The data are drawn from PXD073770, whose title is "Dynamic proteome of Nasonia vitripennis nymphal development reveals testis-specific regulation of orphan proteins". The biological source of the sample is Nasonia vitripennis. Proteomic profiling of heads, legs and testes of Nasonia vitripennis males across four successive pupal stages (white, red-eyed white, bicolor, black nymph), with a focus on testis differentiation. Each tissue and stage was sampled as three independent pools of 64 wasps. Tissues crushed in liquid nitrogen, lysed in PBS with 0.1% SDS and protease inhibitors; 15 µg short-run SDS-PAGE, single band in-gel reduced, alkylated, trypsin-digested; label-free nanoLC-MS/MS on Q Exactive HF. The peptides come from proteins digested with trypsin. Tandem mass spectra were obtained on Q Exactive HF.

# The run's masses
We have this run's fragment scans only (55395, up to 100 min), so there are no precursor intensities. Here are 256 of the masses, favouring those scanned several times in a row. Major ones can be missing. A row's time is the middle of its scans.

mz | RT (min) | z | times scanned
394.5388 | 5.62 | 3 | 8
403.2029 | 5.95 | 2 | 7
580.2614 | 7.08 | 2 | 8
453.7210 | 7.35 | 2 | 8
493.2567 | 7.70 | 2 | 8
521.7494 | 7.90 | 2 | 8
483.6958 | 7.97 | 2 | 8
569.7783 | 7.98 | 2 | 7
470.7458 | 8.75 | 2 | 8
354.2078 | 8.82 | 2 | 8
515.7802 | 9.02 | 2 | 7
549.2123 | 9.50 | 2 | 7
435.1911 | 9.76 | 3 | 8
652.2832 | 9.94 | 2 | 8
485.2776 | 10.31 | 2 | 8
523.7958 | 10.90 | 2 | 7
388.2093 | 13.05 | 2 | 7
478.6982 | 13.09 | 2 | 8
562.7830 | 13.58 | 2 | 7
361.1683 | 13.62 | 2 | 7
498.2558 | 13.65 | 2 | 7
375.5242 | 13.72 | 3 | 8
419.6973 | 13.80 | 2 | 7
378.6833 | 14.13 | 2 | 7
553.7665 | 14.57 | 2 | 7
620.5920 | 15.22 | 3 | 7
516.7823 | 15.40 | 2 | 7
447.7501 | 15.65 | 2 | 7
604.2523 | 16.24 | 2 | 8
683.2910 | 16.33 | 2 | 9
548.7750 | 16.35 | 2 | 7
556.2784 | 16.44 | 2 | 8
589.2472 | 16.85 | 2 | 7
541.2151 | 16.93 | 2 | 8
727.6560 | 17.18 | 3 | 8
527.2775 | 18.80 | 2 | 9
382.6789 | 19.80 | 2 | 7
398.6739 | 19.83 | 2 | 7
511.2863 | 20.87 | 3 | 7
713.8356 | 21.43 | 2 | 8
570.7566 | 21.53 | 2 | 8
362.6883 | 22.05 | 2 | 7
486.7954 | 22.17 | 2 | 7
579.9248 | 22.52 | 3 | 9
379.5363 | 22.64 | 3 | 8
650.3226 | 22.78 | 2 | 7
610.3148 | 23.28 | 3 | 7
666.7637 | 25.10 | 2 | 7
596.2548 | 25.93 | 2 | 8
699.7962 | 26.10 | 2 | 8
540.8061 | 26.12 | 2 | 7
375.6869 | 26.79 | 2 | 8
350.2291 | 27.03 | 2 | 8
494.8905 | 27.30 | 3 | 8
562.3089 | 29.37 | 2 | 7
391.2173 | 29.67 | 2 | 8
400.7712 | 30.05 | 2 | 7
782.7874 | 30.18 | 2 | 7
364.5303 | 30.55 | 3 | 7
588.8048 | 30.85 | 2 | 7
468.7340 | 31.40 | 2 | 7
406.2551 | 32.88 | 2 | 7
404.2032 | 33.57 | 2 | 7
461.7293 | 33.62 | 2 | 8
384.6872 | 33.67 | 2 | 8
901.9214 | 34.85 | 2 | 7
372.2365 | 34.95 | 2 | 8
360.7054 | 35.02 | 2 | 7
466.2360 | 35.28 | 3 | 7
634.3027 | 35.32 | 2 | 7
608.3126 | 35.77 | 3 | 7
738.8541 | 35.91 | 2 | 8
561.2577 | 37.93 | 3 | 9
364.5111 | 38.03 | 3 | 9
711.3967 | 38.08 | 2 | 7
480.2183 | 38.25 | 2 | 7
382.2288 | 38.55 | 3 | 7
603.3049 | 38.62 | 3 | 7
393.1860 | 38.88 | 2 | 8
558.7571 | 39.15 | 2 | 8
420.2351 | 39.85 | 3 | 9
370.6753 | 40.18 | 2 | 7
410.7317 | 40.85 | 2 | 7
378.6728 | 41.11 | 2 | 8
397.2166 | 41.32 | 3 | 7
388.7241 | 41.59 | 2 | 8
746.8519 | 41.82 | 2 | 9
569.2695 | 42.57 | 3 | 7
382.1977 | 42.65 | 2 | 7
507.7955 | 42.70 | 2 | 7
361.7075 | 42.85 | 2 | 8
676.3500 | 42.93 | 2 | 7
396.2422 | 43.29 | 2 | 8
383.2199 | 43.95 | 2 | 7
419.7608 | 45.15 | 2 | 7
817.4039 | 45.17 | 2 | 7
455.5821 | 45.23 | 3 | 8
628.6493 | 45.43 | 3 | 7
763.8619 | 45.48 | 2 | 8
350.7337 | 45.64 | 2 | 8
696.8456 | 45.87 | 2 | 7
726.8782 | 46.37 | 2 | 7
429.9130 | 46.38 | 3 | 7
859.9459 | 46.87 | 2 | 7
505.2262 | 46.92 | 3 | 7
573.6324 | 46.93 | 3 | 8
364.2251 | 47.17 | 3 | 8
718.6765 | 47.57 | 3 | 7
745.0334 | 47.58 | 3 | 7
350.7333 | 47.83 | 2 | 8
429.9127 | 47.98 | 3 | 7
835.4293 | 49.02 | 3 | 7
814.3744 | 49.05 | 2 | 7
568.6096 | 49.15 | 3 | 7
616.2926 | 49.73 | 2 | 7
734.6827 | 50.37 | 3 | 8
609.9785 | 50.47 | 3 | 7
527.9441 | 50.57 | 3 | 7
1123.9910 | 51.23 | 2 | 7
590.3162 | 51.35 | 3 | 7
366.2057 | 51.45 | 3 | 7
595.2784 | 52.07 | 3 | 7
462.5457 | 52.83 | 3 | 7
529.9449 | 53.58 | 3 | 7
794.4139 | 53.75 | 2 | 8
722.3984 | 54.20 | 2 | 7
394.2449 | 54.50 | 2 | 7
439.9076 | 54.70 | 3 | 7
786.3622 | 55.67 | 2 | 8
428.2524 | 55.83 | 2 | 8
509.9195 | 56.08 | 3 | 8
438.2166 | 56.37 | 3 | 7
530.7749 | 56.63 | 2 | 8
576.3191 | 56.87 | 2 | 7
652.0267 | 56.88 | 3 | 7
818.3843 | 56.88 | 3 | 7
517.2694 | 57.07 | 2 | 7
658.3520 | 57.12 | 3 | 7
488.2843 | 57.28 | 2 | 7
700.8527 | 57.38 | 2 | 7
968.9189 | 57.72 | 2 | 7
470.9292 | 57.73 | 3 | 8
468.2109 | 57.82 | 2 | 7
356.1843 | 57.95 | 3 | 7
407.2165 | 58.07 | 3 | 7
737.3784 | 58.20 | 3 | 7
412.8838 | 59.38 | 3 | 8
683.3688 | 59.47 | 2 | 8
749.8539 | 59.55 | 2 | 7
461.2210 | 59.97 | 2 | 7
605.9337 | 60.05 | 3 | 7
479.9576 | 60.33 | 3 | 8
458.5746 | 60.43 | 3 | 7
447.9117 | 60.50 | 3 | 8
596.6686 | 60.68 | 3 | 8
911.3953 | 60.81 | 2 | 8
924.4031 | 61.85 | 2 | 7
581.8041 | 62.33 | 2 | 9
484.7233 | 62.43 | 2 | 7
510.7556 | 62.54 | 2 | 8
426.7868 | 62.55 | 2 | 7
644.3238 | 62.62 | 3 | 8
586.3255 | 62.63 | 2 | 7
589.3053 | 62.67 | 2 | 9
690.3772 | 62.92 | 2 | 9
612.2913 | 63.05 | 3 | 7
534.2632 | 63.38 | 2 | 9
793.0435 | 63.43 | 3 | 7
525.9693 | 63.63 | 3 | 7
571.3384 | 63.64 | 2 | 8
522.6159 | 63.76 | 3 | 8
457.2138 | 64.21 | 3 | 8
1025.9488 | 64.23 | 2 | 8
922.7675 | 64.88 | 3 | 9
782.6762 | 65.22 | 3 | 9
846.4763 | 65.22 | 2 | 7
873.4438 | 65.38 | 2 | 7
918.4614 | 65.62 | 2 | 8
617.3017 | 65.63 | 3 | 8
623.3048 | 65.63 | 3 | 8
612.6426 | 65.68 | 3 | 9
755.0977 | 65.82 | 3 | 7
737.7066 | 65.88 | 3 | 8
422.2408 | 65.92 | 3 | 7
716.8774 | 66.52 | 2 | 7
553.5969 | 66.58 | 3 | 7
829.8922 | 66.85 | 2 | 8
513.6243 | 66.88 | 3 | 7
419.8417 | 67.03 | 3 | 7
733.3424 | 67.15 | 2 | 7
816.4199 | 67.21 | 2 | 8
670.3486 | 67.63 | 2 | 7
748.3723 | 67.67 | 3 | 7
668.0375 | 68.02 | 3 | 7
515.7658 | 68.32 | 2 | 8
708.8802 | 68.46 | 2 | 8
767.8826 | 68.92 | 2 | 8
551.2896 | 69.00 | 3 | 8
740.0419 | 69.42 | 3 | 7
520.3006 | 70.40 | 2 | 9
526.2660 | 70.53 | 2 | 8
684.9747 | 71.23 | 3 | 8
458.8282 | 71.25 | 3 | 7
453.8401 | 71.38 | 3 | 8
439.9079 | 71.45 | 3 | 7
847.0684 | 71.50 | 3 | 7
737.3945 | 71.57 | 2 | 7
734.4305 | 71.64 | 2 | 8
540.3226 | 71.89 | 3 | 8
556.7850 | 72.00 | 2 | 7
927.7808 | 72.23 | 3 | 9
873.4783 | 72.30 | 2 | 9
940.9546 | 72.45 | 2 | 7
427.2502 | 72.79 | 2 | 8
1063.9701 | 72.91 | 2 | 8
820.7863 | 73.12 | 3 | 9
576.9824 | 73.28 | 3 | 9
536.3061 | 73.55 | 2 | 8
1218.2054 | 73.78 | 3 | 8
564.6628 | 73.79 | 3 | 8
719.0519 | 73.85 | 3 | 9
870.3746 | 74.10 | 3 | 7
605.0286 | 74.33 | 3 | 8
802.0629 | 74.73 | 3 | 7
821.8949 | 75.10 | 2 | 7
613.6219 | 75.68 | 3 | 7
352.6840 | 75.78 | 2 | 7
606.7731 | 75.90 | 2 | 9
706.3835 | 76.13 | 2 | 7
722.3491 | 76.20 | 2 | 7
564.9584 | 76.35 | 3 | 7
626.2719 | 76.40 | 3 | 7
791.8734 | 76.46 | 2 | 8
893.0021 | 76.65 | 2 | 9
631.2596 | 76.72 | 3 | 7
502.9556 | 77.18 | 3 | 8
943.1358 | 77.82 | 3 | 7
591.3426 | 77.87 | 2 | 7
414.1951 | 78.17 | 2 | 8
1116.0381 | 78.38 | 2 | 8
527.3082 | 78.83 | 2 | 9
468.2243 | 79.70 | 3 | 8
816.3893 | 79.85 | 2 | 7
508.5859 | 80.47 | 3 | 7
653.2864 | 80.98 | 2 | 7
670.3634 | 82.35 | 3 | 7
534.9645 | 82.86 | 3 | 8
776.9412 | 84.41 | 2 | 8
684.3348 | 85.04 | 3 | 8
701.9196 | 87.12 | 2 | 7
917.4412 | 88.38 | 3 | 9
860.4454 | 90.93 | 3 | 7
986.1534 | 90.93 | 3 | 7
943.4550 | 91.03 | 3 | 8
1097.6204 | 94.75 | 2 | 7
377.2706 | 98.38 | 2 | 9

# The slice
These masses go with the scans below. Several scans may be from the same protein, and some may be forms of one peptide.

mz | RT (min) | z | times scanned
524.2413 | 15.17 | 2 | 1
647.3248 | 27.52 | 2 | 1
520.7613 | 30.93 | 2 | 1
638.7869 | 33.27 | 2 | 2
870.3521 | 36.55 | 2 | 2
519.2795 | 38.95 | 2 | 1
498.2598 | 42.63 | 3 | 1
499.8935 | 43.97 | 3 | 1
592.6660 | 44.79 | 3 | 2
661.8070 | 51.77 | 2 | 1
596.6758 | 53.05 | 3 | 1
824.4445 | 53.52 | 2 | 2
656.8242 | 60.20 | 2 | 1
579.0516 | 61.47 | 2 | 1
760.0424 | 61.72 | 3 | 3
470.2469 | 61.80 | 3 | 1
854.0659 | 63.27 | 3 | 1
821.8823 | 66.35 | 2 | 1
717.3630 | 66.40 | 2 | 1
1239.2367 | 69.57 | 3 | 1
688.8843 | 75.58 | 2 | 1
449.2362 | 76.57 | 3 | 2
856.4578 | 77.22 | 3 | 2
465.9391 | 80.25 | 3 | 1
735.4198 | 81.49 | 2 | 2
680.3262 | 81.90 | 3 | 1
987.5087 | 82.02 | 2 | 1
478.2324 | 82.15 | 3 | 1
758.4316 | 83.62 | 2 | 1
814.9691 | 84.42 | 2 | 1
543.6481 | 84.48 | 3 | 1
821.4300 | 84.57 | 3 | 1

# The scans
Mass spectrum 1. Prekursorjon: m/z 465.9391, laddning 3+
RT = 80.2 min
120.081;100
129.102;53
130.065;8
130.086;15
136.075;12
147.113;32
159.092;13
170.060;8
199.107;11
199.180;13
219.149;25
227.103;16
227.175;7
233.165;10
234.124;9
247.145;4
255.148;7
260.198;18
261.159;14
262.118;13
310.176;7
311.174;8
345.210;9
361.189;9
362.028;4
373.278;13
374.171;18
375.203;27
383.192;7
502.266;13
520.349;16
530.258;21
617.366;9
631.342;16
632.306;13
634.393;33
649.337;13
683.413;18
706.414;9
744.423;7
Peak assignments: y1 147.113 | y2 260.198 | y3 373.278 | y4 520.349 | y5 634.393 | b4 502.266 | b5 649.337 | y1-H2O 129.102 | y1-NH3 130.086 | y5-NH3 617.366 | b5-NH3 632.306 | int PE-CO 199.107 | int LI-CO 199.180 | int PE 227.103 | int LI 227.175 | int FI-CO 233.165 | int NF-CO 234.124 | int FI 261.159 | int NF 262.118 | int PEF 374.171 | int FIN 375.203 | immonium F 120.081
Ranking:
* FKPEFINFLIK (confidence 0.99)

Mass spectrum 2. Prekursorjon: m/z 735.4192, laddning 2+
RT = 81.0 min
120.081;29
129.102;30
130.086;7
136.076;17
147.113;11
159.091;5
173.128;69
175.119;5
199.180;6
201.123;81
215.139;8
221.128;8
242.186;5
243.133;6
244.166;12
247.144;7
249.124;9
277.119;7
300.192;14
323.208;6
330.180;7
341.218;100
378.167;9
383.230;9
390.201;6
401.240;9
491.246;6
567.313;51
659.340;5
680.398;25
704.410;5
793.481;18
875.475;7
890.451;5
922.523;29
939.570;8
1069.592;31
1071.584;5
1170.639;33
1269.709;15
Peak assignments: y1 147.113 | y2 244.166 | y3 341.218 | y5 567.313 | y6 680.398 | y7 793.481 | y8 922.523 | y9 1069.592 | y10 1170.639 | y11 1269.709 | b2 201.123 | b3 300.192 | b4 401.240 | y1-H2O 129.102 | y1-NH3 130.086 | y3-H2O 323.208 | b4-H2O 383.230 | b6-H2O 659.340 | a2 173.128 | int EI-CO 215.139 | int TF-CO 221.128 | int EI 243.133 | int TF 249.124 | int FE 277.119 | int TFE 378.167 | int FEI 390.201 | int TFEI 491.246 | immonium F 120.081
Ranking:
* SIVTFEILPEPPK (confidence 0.99)

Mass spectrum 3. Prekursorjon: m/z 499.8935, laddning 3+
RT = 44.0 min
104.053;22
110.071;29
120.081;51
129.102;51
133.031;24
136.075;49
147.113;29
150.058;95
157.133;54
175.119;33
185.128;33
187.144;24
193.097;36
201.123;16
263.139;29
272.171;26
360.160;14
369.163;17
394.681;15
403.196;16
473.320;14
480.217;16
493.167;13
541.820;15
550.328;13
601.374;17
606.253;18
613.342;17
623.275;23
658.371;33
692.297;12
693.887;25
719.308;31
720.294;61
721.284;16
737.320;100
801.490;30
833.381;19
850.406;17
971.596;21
Peak assignments: y1 147.113 | b2 201.123 | b7 720.294 | b8 833.381 | y1-H2O 129.102 | immonium M 104.053
Ranking:
* LSSETSDIAAM[+15.9949]NDK (confidence 0.30)
* other (confidence 0.70)

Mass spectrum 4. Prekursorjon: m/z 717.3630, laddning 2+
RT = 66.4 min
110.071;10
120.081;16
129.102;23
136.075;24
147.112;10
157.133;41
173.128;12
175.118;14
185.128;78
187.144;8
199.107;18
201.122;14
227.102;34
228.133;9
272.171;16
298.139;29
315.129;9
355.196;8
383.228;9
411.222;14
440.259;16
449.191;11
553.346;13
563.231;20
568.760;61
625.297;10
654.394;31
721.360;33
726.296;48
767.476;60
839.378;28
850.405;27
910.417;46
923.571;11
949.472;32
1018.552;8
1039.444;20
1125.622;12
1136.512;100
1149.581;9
Peak assignments: y1 175.118 | y4 449.191 | y5 563.231 | y6 726.296 | y7 839.378 | y8 910.417 | y10 1136.512 | y10 2+ 568.760 | y11 2+ 625.297 | b2 185.128 | a2 157.133 | int PE-CO 199.107 | int PE 227.102 | int PEA 298.139 | int LPEA 411.222 | immonium Y 136.075
Ranking:
* ALLPEALYNGC[+57.0215]GR (confidence 0.99)

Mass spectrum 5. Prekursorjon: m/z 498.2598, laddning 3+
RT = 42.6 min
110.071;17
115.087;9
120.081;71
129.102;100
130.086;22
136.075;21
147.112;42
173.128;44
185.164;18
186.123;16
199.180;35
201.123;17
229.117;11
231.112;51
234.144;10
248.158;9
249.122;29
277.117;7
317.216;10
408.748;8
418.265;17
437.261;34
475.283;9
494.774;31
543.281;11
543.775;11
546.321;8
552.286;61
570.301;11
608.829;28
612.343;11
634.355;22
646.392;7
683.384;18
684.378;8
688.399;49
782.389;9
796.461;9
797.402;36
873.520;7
Peak assignments: y1 147.112 | y3 317.216 | y4 418.265 | y7 688.399 | y8 2+ 408.748 | y9 873.520 | y9 2+ 437.261 | y10 2+ 494.774 | y11 2+ 552.286 | y12 2+ 608.829 | b2 277.117 | y1-H2O 129.102 | y1-NH3 130.086 | y4-NH3 2+ 201.123 | y11-H2O 2+ 543.281 | y11-NH3 2+ 543.775 | a2 249.122 | int GK 186.123 | int LD 229.117 | immonium F 120.081
Ranking:
* EFLDDGKGNVTGIK (confidence 0.99)
Probably mixed in: LLKEDVLAHIQSK, charge 3, m/z 498.63; its peaks: y2 234.144 | y4 475.283 | y5 612.343 | y6 683.384 | y7 796.461

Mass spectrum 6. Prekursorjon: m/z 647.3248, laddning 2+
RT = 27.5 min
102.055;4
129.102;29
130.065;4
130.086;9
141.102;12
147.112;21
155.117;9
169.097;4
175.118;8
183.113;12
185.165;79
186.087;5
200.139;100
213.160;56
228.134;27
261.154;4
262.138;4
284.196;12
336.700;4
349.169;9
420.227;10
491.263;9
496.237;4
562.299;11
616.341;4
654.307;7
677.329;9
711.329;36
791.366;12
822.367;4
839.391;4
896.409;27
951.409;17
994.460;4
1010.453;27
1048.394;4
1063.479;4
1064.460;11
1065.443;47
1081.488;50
Peak assignments: y1 147.112 | y2 262.138 | y3 349.169 | y4 496.237 | y6 654.307 | y7 711.329 | y8 839.391 | y9 896.409 | y10 1010.453 | y11 1081.488 | b2 213.160 | b3 284.196 | y1-H2O 129.102 | y1-NH3 130.086 | y8-NH3 822.367 | y11-H2O 1063.479 | y11-NH3 1064.460 | a2 185.165 | int AN 186.087
Ranking:
* VLANGQGGTFSDK (confidence 0.99)
Probably mixed in: NINC[+57.0215]NDAAC[+57.0215]LK, charge 2, m/z 646.79; its peaks: b2 228.134 | y3 420.227 | y4 491.263 | y5 562.299 | y6 677.329 | y7 791.366 | y9 1065.443

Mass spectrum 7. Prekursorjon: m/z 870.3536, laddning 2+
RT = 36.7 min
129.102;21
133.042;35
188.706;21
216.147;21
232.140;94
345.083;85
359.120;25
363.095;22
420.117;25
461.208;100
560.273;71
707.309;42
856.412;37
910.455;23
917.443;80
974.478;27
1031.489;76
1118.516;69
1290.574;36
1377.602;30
Peak assignments: y2 232.140 | y4 461.208 | y5 560.273 | y6 707.309 | y8 917.443 | y9 974.478 | y10 1031.489 | y11 1118.516 | y13 1290.574 | y14 1377.602 | b3 363.095 | b3-H2O 345.083 | int C[+57.0215]SGD 420.117 | immonium C(cam) 133.042
Ranking:
* DSC[+57.0215]SGDSGGPLM[+15.9949]VNDGR (confidence 0.99)

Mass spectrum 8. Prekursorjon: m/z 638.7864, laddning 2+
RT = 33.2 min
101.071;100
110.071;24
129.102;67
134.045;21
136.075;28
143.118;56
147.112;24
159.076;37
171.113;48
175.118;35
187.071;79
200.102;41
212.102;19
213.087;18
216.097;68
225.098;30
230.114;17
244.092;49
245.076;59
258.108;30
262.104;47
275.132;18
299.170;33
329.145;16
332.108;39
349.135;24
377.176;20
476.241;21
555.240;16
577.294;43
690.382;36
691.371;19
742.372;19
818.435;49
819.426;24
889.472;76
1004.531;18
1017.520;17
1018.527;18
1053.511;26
Peak assignments: y1 134.045 | y2 262.104 | y3 349.135 | b2 171.113 | b3 299.170 | b7 742.372 | y2-H2O 244.092 | y2-NH3 245.076 | y3-NH3 332.108 | a2 143.118 | int NVD 329.145 | immonium Q 101.071
Ranking:
* GLQTENVDASQD (confidence 0.99)
Probably mixed in: DAAQAQLTVSDR, charge 2, m/z 637.82; its peaks: y1 175.118 | b2 187.071 | b3 258.108 | y3 377.176 | y5 577.294 | y6 690.382 | y7 818.435 | y8 889.472

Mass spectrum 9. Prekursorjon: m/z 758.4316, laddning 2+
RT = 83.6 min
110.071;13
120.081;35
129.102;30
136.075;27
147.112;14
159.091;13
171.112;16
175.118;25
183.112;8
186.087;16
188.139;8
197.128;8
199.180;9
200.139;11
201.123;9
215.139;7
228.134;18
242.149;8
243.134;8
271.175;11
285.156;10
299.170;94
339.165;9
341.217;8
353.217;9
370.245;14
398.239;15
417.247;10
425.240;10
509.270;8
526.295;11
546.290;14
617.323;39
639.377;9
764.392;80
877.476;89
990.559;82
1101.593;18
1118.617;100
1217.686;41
Peak assignments: y1 175.118 | y3 417.247 | y4 546.290 | y5 617.323 | y6 764.392 | y7 877.476 | y8 990.559 | y9 1118.617 | y10 1217.686 | b2 171.112 | b3 299.170 | b4 398.239 | b5 526.295 | b6 639.377 | y9-NH3 1101.593 | b5-NH3 509.270 | a3 271.175 | a4 370.245 | int GQ 186.087 | int QV-CO 200.139 | int EI-CO 215.139 | int QV 228.134 | int QL 242.149 | int EI 243.134 | int GQV 285.156 | int VQL 341.217 | immonium F 120.081
Ranking:
* LGQVQLLFAEIER (confidence 0.99)

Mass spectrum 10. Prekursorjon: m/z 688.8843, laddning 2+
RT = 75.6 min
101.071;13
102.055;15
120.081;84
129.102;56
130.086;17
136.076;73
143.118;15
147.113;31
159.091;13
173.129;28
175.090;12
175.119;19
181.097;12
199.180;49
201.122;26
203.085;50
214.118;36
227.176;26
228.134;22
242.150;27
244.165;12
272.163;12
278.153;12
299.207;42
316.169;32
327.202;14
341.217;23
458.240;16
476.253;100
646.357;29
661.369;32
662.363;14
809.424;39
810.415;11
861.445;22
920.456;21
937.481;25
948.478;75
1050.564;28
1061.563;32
Peak assignments: y1 147.113 | y2 278.153 | y4 476.253 | y6 646.357 | y7 809.424 | y8 937.481 | y9 1050.564 | b3 214.118 | b4 327.202 | y1-NH3 130.086 | y4-H2O 458.240 | y8-NH3 920.456 | a2 129.102 | a4 299.207 | int LL-CO 199.180 | int LL 227.176 | int GGL 228.134 | int LQ 242.150 | int GGLL 341.217 | immonium Q 101.071 | immonium Y 136.076
Ranking:
* VGGLLQYGIPTMK (confidence 0.99)

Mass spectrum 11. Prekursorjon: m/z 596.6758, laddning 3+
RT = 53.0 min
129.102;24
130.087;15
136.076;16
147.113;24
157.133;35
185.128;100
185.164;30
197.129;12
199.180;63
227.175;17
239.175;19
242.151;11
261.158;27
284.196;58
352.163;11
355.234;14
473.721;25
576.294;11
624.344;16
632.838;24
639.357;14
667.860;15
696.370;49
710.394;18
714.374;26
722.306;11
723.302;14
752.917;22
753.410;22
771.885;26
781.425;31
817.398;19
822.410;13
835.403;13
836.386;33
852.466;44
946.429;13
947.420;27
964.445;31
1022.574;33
Peak assignments: y1 147.113 | y2 261.158 | y5 639.357 | y6 710.394 | y7 781.425 | y8 852.466 | y10 1022.574 | y13 2+ 624.344 | y14 2+ 667.860 | y15 2+ 696.370 | y16 2+ 752.917 | b2 185.128 | b3 284.196 | y1-H2O 129.102 | y1-NH3 130.087 | a2 157.133 | int QL 242.151
Ranking:
* IAVIGSGPAGLAAAHQLNK (confidence 0.99)

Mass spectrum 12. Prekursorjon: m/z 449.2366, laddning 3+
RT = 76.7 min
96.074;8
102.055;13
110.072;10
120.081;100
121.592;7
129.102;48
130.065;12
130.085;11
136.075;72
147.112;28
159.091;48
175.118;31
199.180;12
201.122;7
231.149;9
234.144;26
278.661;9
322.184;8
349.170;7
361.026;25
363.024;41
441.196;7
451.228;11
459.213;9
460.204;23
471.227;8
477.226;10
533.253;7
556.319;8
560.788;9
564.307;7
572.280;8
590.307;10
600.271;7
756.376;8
Peak assignments: y1 147.112 | y2 234.144 | y3 349.170 | y4 477.226 | y5 590.307 | b5 756.376 | y1-H2O 129.102 | y1-NH3 130.085 | y4-H2O 459.213 | y4-NH3 460.204 | immonium F 120.081 | immonium W 159.091
Ranking:
* KFFFWLQDSK (confidence 0.99)

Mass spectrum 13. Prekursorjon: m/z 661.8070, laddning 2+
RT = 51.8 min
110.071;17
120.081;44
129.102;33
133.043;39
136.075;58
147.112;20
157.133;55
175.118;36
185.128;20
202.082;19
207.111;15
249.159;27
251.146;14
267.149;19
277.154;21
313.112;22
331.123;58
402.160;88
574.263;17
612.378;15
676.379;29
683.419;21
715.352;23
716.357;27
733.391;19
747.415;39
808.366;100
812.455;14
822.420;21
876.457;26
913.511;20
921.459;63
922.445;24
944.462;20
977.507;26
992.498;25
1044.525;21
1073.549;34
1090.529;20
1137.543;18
Peak assignments: y1 175.118 | y5 574.263 | y7 808.366 | b3 331.123 | b4 402.160 | b3-H2O 313.112 | immonium F 120.081
Ranking:
* [+42.0106]-SSNALFSNNGNR (confidence 0.90)
Probably mixed in: AIC[+57.0215]TEAGLM[+15.9949]ALR, charge 2, m/z 661.33; its peaks: b2 185.128 | y6 676.379 | y7 747.415 | y8 876.457 | y9 977.507

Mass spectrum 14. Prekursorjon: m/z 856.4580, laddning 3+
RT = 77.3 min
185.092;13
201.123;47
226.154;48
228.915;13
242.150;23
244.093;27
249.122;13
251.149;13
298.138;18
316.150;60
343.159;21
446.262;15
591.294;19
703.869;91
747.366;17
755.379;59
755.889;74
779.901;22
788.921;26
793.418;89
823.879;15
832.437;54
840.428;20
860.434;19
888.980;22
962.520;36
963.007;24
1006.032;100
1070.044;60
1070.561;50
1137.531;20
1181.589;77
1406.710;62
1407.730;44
Peak assignments: y6 747.366 | y7 860.434 | y10 1181.589 | y10 2+ 591.294 | y12 2+ 703.869 | y14 2+ 788.921 | y15 2+ 832.437 | y16 2+ 888.980 | y17 2+ 962.520 | y18 2+ 1006.032 | y19 2+ 1070.044 | b2 201.123 | b3 316.150 | b3-H2O 298.138 | int PS 185.092 | int PK 226.154 | int LQ 242.150 | int HI 251.149
Ranking:
* LSDLQSFLSGIPKPSHIESEVQR (confidence 0.99)

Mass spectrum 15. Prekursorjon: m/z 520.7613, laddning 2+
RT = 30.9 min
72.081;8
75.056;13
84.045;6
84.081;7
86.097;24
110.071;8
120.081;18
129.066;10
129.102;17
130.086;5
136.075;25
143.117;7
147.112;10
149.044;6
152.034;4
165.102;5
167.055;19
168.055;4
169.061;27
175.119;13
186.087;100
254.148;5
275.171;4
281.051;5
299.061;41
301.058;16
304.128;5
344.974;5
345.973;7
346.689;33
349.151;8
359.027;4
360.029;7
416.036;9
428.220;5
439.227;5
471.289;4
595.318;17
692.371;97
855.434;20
Peak assignments: y1 175.119 | y3 439.227 | y5 595.318 | y6 692.371 | y6 2+ 346.689 | y7 855.434 | y7 2+ 428.220 | b2 186.087 | b3 349.151 | b2-NH3 169.061 | int PGV 254.148 | immonium V 72.081 | immonium Q-NH3 84.045 | immonium Y 136.075
Ranking:
* GQYPGVYTR (confidence 0.99)

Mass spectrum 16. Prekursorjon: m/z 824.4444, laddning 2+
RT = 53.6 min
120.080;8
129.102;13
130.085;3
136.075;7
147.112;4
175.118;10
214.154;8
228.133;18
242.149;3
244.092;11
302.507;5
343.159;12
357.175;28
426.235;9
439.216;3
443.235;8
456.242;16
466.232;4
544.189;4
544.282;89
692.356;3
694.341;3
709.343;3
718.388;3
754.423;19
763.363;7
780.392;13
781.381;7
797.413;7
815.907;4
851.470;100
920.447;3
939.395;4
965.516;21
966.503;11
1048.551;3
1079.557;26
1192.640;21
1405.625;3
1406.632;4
Peak assignments: y1 175.118 | y5 544.282 | y7 754.423 | y8 851.470 | y8 2+ 426.235 | y9 965.516 | y10 1079.557 | y11 1192.640 | b2 228.133 | b3 357.175 | b4 456.242 | b7 797.413 | b4-NH3 439.216 | b7-NH3 780.392 | int NE 244.092 | int NEV 343.159
Ranking:
* INEVLNNPPIPGSQR (confidence 0.99)

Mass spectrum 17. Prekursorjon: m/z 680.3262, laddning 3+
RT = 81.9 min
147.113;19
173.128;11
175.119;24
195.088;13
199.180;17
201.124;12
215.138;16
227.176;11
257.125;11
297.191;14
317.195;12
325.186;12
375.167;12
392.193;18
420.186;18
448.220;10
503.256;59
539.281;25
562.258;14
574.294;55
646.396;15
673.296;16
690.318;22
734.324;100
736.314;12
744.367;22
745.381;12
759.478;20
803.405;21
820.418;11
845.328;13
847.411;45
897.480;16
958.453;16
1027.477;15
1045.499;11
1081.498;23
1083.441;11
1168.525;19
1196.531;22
Peak assignments: y1 175.119 | y3 317.195 | y5 503.256 | y6 574.294 | y7 734.324 | y8 847.411 | y10 1081.498 | y11 1196.531 | b5 420.186 | b9 744.367 | b11 958.453 | b12 1045.499 | b12-H2O 1027.477 | a5 392.193 | int GGAA 257.125 | int PGGI 325.186 | int PGGIVD 539.281
Ranking:
* YGGAAPGGIVDSFLC[+57.0215]AGEAAR (confidence 0.99)

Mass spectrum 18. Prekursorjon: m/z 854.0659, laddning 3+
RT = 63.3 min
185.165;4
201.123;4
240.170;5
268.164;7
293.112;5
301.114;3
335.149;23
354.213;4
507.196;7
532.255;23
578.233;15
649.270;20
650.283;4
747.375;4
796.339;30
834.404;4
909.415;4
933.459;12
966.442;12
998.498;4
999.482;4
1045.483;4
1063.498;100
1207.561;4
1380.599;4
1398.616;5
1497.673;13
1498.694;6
Peak assignments: y2 335.149 | y4 507.196 | y5 578.233 | y6 649.270 | y7 796.339 | y8 909.415 | y9 966.442 | y10 1063.498 | y10 2+ 532.255 | b13 1398.616 | b14 1497.673 | y10-H2O 1045.483 | b13-H2O 1380.599 | int PGI 268.164 | int YE 293.112 | int PAGK 354.213
Ranking:
* GNYETPAGKYETSVPGIFAAGDC[+57.0215]R (confidence 0.90)

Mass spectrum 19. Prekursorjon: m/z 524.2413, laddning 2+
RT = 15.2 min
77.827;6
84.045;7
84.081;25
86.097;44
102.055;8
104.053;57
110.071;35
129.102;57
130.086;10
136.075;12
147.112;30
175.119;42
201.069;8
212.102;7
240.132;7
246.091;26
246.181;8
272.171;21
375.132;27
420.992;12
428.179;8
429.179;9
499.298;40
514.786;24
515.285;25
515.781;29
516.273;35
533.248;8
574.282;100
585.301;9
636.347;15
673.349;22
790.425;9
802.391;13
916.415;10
Peak assignments: y1 147.112 | y5 574.282 | y6 673.349 | y7 802.391 | b2 246.091 | b3 375.132 | y1-H2O 129.102 | y1-NH3 130.086 | int PNSE 428.179 | immonium E-H2O 84.045 | immonium K-NH3 84.081 | immonium E 102.055 | immonium M 104.053
Ranking:
* MNEVPNSEK (confidence 0.99)

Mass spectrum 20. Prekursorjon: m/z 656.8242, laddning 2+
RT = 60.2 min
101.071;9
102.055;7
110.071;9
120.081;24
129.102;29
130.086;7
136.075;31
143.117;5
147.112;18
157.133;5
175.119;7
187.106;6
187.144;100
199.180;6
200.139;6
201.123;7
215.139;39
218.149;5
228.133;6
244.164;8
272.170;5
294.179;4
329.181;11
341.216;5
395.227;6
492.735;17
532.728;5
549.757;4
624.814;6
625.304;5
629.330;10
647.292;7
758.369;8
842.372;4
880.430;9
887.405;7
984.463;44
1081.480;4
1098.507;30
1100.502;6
Peak assignments: y1 147.112 | y2 294.179 | y3 395.227 | y5 629.330 | y6 758.369 | y7 887.405 | y8 984.463 | y8 2+ 492.735 | y9 1098.507 | y9 2+ 549.757 | b2 215.139 | b3 329.181 | y1-H2O 129.102 | y1-NH3 130.086 | y9-NH3 1081.480 | a2 187.144 | int IN-CO 200.139 | int IN 228.133 | immonium E 102.055 | immonium F 120.081
Ranking:
* TINPEESFTFK (confidence 0.99)

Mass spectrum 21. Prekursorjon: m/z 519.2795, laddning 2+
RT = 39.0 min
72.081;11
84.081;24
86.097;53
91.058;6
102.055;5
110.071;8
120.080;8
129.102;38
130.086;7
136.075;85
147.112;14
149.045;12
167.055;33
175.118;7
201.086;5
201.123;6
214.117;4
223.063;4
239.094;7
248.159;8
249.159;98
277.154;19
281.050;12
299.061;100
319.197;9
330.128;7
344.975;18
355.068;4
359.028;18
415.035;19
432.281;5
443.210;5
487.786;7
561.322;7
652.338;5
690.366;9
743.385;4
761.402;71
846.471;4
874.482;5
Peak assignments: y1 147.112 | y2 248.159 | y3 319.197 | y4 432.281 | y5 561.322 | y6 690.366 | y7 761.402 | y8 874.482 | b2 277.154 | y1-H2O 129.102 | y1-NH3 130.086 | y7-H2O 743.385 | a2 249.159 | int AE 201.086 | int AEE 330.128 | int IAEE 443.210 | immonium K-NH3 84.081 | immonium L/I 86.097 | immonium E 102.055 | immonium Y 136.075
Ranking:
* YIAEELATK (confidence 0.99)

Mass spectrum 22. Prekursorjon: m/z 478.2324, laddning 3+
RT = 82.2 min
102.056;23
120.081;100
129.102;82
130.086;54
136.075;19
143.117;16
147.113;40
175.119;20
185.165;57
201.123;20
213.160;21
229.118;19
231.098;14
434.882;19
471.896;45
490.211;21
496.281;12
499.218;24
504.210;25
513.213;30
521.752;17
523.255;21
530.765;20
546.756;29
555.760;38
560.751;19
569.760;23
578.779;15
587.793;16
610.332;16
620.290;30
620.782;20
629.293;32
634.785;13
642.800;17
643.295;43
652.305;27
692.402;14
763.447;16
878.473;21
Peak assignments: nothing assigned
Ranking: none found

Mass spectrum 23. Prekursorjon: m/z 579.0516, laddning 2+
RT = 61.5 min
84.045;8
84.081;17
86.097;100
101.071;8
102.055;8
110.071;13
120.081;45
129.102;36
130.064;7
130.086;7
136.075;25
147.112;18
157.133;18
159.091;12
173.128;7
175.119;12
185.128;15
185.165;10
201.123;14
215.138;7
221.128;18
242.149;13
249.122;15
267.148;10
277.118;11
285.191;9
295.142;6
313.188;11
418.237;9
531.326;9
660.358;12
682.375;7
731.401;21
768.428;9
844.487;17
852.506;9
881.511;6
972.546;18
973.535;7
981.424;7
Peak assignments: nothing assigned
Ranking: unassigned
Several fragments fit a peptide of similar m/z: LAGALAELGVSR, charge 2, m/z 578.84; its peaks: y1 175.119 | b2 185.128 | b3 242.149 | b4 313.188 | y5 531.326 | y7 731.401 | y8 844.487 | y10 972.546

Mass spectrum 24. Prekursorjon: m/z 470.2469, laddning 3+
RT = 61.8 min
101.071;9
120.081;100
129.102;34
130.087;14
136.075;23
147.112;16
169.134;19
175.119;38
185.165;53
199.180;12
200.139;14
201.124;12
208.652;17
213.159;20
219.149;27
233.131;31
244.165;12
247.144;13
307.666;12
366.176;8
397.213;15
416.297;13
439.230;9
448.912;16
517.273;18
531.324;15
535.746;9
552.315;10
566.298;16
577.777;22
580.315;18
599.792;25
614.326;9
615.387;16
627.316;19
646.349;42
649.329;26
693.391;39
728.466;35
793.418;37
Peak assignments: y1 175.119 | y3 416.297 | y3 2+ 208.652 | y4 531.324 | y5 646.349 | y6 793.418 | y6 2+ 397.213 | y3-NH3 2+ 200.139 | b4-CH4SO 439.230 | b5-CH4SO 552.315 | a2 233.131 | precursor-CH4SO 3+ 448.912 | immonium Q 101.071 | immonium F 120.081
Ranking:
* M[+15.9949]LQNIFDDLKR (confidence 0.99)

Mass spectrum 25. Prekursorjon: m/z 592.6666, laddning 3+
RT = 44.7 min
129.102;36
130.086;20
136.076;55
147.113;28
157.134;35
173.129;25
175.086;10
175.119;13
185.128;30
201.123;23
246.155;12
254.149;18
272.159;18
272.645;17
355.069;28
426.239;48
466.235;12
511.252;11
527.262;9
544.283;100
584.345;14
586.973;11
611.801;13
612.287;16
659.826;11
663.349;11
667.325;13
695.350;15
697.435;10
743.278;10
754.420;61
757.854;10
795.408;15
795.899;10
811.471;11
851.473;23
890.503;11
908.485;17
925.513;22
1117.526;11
Compared with scan 16, the neutral mass is about 128.10 Da heavier. Recurring here: that scan's y1, y5, y7, y8 and y8 2+. Shifted by that mass: that scan's b4 to 584.345 (b5 here), b7 to 925.513 (b8 here).
Peak assignments: y1 175.119 | y5 544.283 | y5 2+ 272.645 | y7 754.420 | y8 851.473 | y8 2+ 426.239 | b5 584.345 | b6 697.435 | b7 811.471 | b8 925.513 | y5-NH3 527.262 | b8-NH3 908.485
Ranking:
* KINEVLNNPPIPGSQR (confidence 0.90)

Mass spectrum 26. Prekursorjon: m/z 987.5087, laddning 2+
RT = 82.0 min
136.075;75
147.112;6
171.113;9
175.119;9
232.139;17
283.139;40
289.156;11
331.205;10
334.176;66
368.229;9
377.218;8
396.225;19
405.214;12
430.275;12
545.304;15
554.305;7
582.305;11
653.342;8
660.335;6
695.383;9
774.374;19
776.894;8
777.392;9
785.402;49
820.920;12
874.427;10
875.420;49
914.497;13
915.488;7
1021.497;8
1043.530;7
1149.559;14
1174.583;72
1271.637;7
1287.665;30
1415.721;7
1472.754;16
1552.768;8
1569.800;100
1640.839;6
Peak assignments: y1 175.119 | y2 232.139 | y3 331.205 | y4 430.275 | y5 545.304 | y6 660.335 | y7 774.374 | y8 875.420 | y10 1174.583 | y11 1287.665 | y12 1415.721 | y13 1472.754 | y14 1569.800 | y14 2+ 785.402 | y15 1640.839 | y15 2+ 820.920 | b2 171.113 | b3 334.176 | b4 405.214 | y14-NH3 1552.768 | y14-NH3 2+ 776.894 | a4 377.218 | int PGQ 283.139 | int PGQL 396.225 | int PGQLW 582.305 | int PGQLWL 695.383 | immonium Y 136.075 | y14-NH3 2+ isotope 777.392
Ranking:
* GLYAPGQLWLTNDDVVGR (confidence 0.99)

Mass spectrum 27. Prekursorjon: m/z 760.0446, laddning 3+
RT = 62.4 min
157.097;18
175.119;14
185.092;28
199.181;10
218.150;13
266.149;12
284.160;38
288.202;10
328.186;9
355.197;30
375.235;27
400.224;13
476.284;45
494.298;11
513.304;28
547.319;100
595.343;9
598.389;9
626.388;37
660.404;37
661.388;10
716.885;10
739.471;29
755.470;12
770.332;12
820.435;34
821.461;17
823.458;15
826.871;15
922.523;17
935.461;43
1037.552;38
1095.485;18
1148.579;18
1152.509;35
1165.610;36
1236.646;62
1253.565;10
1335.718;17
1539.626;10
Peak assignments: y1 175.119 | y2 288.202 | y3 375.235 | y4 476.284 | y5 547.319 | y6 660.404 | y7 820.435 | y8 935.461 | y9 1095.485 | y10 1152.509 | y11 1253.565 | y15 2+ 770.332 | y16 2+ 826.871 | b4 400.224 | b5 513.304 | b6 626.388 | b7 739.471 | b13-H2O 1165.610 | a6 598.389 | int DVI 328.186
Ranking:
* GKDVIIIGGGDTGC[+57.0215]DC[+57.0215]IATSLR (confidence 0.99)
Probably mixed in: SPVAQDVDLTYIAK, charge 2, m/z 760.40; its peaks: b2 185.092 | y2 218.150 | b3 284.160 | b4 355.197 | y4 494.298 | y5 595.343 | y7 823.458 | y8 922.523 | y9 1037.552 | y11 1236.646 | y12 1335.718

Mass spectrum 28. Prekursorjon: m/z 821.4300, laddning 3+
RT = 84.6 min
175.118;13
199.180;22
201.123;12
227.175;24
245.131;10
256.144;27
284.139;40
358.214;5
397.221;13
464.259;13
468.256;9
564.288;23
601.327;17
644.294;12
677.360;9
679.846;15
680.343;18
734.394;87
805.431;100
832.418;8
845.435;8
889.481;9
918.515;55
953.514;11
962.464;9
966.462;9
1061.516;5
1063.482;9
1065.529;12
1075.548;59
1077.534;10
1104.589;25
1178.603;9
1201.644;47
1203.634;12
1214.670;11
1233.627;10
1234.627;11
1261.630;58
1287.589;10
Peak assignments: y1 175.118 | y5 564.288 | y7 734.394 | y8 805.431 | y9 918.515 | y10 1104.589 | y11 1201.644 | y11 2+ 601.327 | b5 464.259 | b9 889.481 | b11 1075.548 | b12 1261.630 | b13 2+ 679.846 | a12 1233.627 | int TV 201.123 | int WP-CO 256.144 | int WP 284.139 | int PWI 397.221 | int PWIA 468.256 | b13 2+ isotope 680.343 | a12 isotope 1234.627
Ranking:
* IVGGHPTVQGEWPWIAGLFNAGR (confidence 0.99)

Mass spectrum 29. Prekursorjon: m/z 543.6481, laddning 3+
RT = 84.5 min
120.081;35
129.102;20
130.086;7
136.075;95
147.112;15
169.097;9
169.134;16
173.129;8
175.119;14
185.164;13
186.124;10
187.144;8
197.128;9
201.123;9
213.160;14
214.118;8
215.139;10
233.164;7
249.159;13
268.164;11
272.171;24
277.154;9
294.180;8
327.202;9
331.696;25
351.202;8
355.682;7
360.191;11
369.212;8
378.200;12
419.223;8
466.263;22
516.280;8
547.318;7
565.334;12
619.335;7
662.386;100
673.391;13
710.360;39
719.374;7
Peak assignments: y1 147.112 | y2 294.180 | y4 466.263 | y5 565.334 | y6 662.386 | y6 2+ 331.696 | b2 277.154 | b3 378.200 | y1-H2O 129.102 | y1-NH3 130.086 | y5-H2O 547.318 | b3-H2O 360.191 | b6-H2O 673.391 | a2 249.159 | int PV-CO 169.134 | int VT-CO 173.129 | int LV-CO 185.164 | int TL-CO 187.144 | int PV 197.128 | int VT 201.123 | int LV 213.160 | int TL 215.139 | int PVA 268.164 | int PVAT 369.212 | int PVATF 516.280 | immonium F 120.081 | immonium Y 136.075
Ranking:
* LYTLVTYIPVATFK (confidence 0.99)

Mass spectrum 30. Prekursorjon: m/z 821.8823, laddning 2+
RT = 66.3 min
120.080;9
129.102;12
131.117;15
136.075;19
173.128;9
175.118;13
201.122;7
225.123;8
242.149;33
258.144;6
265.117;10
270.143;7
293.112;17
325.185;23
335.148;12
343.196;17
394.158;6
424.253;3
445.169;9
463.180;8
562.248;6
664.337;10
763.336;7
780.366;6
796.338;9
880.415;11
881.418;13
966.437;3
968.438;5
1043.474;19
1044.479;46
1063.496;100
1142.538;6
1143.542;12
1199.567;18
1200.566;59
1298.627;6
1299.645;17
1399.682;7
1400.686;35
Against scan 18, this peptide measures about 917.43 Da lighter. Recurring here: scan 18's y2, y7, y9 and y10.
Peak assignments: y1 175.118 | y2 335.148 | y7 796.338 | y9 966.437 | y10 1063.496 | b2 293.112 | b3 394.158 | b4-H2O 463.180 | b5-H2O 562.248 | a2 265.117 | immonium F 120.080 | immonium Y 136.075
Ranking:
* YETSVPGIFAAGDC[+57.0215]R (confidence 0.99)
Probably mixed in: LQTVGVYTDEFNVR, charge 2, m/z 820.92; its peaks: b2 242.149 | b3 343.196 | y5 664.337 | y7 880.415 | y8 1043.474 | y9 1142.538 | y10 1199.567 | y11 1298.627 | y12 1399.682

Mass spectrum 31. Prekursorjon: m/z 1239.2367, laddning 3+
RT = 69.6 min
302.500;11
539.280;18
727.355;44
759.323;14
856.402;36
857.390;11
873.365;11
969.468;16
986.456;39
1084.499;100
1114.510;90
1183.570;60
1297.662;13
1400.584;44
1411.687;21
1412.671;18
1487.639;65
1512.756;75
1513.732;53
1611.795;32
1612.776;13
Peak assignments: y4 539.280 | y6 727.355 | y7 856.402 | y8 969.468 | y9 1084.499 | y10 1183.570 | y12 1411.687 | y13 1512.756 | y14 1611.795 | b6 759.323 | b7 873.365 | b8 986.456 | b9 1114.510 | b12 1400.584 | b13 1487.639 | y26-NH3 2+ 1412.671
Ranking:
* NTEREENLQGNDSPTSNSEVTDLVDLESTTYQK selected as M+2 (confidence 0.85)
* NTEREENLQGNDSPTSN[+0.9840]SEVTDLVDLESTTYQK selected as M+1 (confidence 0.05)
The 1 Da shift has two readings: isotope or deamidation.

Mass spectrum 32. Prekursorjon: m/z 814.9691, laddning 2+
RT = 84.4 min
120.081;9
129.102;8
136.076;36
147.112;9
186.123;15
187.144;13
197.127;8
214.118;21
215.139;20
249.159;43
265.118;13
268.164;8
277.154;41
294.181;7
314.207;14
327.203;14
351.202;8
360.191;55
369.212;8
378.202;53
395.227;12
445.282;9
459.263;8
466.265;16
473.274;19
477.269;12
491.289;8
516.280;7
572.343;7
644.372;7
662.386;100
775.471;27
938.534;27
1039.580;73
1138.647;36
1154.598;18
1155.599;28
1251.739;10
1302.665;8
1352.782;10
Same neutral mass as scan 29, in a different charge state and at about the same time. Recurring here: that scan's b2, b3, y1, y2, y4 and y6.
Peak assignments: y1 147.112 | y2 294.181 | y3 395.227 | y4 466.265 | y6 662.386 | y7 775.471 | y8 938.534 | y9 1039.580 | y10 1138.647 | y11 1251.739 | y12 1352.782 | b2 277.154 | b3 378.202 | b4 491.289 | y1-H2O 129.102 | y6-H2O 644.372 | b3-H2O 360.191 | b4-H2O 473.274 | b5-H2O 572.343 | a2 249.159 | int TL-CO 187.144 | int PV 197.127 | int TL 215.139 | int YT 265.118 | int PVA 268.164 | int TLV 314.207 | int PVAT 369.212 | int YTLV 477.269 | int PVATF 516.280 | immonium F 120.081 | immonium Y 136.076
Ranking:
* LYTLVTYIPVATFK (confidence 0.99)

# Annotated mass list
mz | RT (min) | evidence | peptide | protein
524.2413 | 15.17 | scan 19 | MNEVPNSEK | glutamate synthase (NADH) (A0A7M7QRP9)
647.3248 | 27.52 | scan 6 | VLANGQGGTFSDK | EF-hand domain-containing protein (A0A7M7PZJ0)
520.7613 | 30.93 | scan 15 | GQYPGVYTR | Phenoloxidase-activating factor 2 (A0A7M6UVZ4)
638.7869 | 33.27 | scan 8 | GLQTENVDASQD | Large ribosomal subunit protein eL31 (A0A7M7H4W1)
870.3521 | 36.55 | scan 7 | DSC[+57.0215]SGDSGGPLM[+15.9949]VNDGR | Phenoloxidase-activating factor 2 (A0A7M6UVZ4)
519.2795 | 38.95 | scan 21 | YIAEELATK | glutamate synthase (NADH) (A0A7M7QRP9)
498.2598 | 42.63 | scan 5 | EFLDDGKGNVTGIK | glutamate synthase (NADH) (A0A7M7QRP9)
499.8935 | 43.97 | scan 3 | LSSETSDIAAM[+15.9949]NDK (only a guess) | Endonuclease/exonuclease/phosphatase domain-containing protein (A0A7M7H7C7), if the peptide is right
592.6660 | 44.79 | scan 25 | KINEVLNNPPIPGSQR | Proteasomal ubiquitin receptor ADRM1 homolog (A0A7M7QEB7)
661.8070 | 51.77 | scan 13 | [+42.0106]-SSNALFSNNGNR | Proteasomal ubiquitin receptor ADRM1 homolog (A0A7M7QEB7)
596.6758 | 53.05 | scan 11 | IAVIGSGPAGLAAAHQLNK | glutamate synthase (NADH) (A0A7M7QRP9)
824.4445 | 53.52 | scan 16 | INEVLNNPPIPGSQR | Proteasomal ubiquitin receptor ADRM1 homolog (A0A7M7QEB7)
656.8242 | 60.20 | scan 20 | TINPEESFTFK | Endonuclease/exonuclease/phosphatase domain-containing protein (A0A7M7H7C7)
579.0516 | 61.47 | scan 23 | unlabelled | -
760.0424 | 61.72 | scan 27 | GKDVIIIGGGDTGC[+57.0215]DC[+57.0215]IATSLR | glutamate synthase (NADH) (A0A7M7QRP9)
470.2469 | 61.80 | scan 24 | M[+15.9949]LQNIFDDLKR | Signal peptidase complex catalytic subunit SEC11 (A0A7M6W8C3)
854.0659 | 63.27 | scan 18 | GNYETPAGKYETSVPGIFAAGDC[+57.0215]R | glutamate synthase (NADH) (A0A7M7QRP9)
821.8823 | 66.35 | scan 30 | YETSVPGIFAAGDC[+57.0215]R | glutamate synthase (NADH) (A0A7M7QRP9)
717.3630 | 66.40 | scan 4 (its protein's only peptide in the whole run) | ALLPEALYNGC[+57.0215]GR | Uncharacterized protein (A0A7M7LIZ8) (rests on one peptide)
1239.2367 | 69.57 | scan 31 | NTEREENLQGNDSPTSNSEVTDLVDLESTTYQK selected as M+2 | Endonuclease/exonuclease/phosphatase domain-containing protein (A0A7M7H7C7)
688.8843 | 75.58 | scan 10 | VGGLLQYGIPTMK | glutamate synthase (NADH) (A0A7M7QRP9)
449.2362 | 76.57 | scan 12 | KFFFWLQDSK | Proteasomal ubiquitin receptor ADRM1 homolog (A0A7M7QEB7)
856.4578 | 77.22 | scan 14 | LSDLQSFLSGIPKPSHIESEVQR | Proteasomal ubiquitin receptor ADRM1 homolog (A0A7M7QEB7)
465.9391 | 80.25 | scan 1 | FKPEFINFLIK | EF-hand domain-containing protein (A0A7M7PZJ0)
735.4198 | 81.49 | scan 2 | SIVTFEILPEPPK | glutamate synthase (NADH) (A0A7M7QRP9)
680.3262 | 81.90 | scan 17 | YGGAAPGGIVDSFLC[+57.0215]AGEAAR | Phenoloxidase-activating factor 2 (A0A7M6UVZ4)
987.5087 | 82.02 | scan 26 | GLYAPGQLWLTNDDVVGR | Signal peptidase complex catalytic subunit SEC11 (A0A7M6W8C3)
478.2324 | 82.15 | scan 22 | unlabelled | -
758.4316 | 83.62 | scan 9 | LGQVQLLFAEIER | Endonuclease/exonuclease/phosphatase domain-containing protein (A0A7M7H7C7)
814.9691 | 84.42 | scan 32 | LYTLVTYIPVATFK | Large ribosomal subunit protein eL31 (A0A7M7H4W1)
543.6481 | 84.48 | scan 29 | LYTLVTYIPVATFK | Large ribosomal subunit protein eL31 (A0A7M7H4W1)
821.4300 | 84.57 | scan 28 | IVGGHPTVQGEWPWIAGLFNAGR | Phenoloxidase-activating factor 2 (A0A7M6UVZ4)

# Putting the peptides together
- Scans 1 and 6: 2 peptides of EF-hand domain-containing protein (A0A7M7PZJ0). These scans cover residues 43-55 and 118-128 of its 184 residues.
- Scans 2, 5, 10, 11, 18, 19, 21, 27 and 30: 9 peptides of glutamate synthase (NADH) (A0A7M7QRP9). These scans cover residues 1723-1741, 1755-1767, 1860-1881, 1886-1898, 1939-1952, 1968-1976, 1995-2003 and 2008-2031 of its 2075 residues.
- Scans 7, 15, 17 and 28: 4 peptides of Phenoloxidase-activating factor 2 (100117080, A0A7M6UVZ4). These scans cover residues 254-276, 414-451 and 467-475 of its 488 residues.
- Scans 8, 29 and 32: 2 peptides of Large ribosomal subunit protein eL31 (100117921, A0A7M7H4W1). These scans cover residues 99-124 of its 124 residues.
- Scans 9, 20 and 31: 3 peptides of Endonuclease/exonuclease/phosphatase domain-containing protein (103316704, A0A7M7H7C7). These scans cover residues 138-148, 299-311 and 404-436 of its 533 residues. Scan 3 may belong here too.
- Scans 12, 13, 14, 16 and 25: 5 peptides of Proteasomal ubiquitin receptor ADRM1 homolog (A0A7M7QEB7). These scans cover residues 2-13, 100-109, 119-134 and 253-275 of its 425 residues.
- Scans 24 and 26: 2 peptides of Signal peptidase complex catalytic subunit SEC11 (A0A7M6W8C3). These scans cover residues 1-11 and 125-142 of its 180 residues.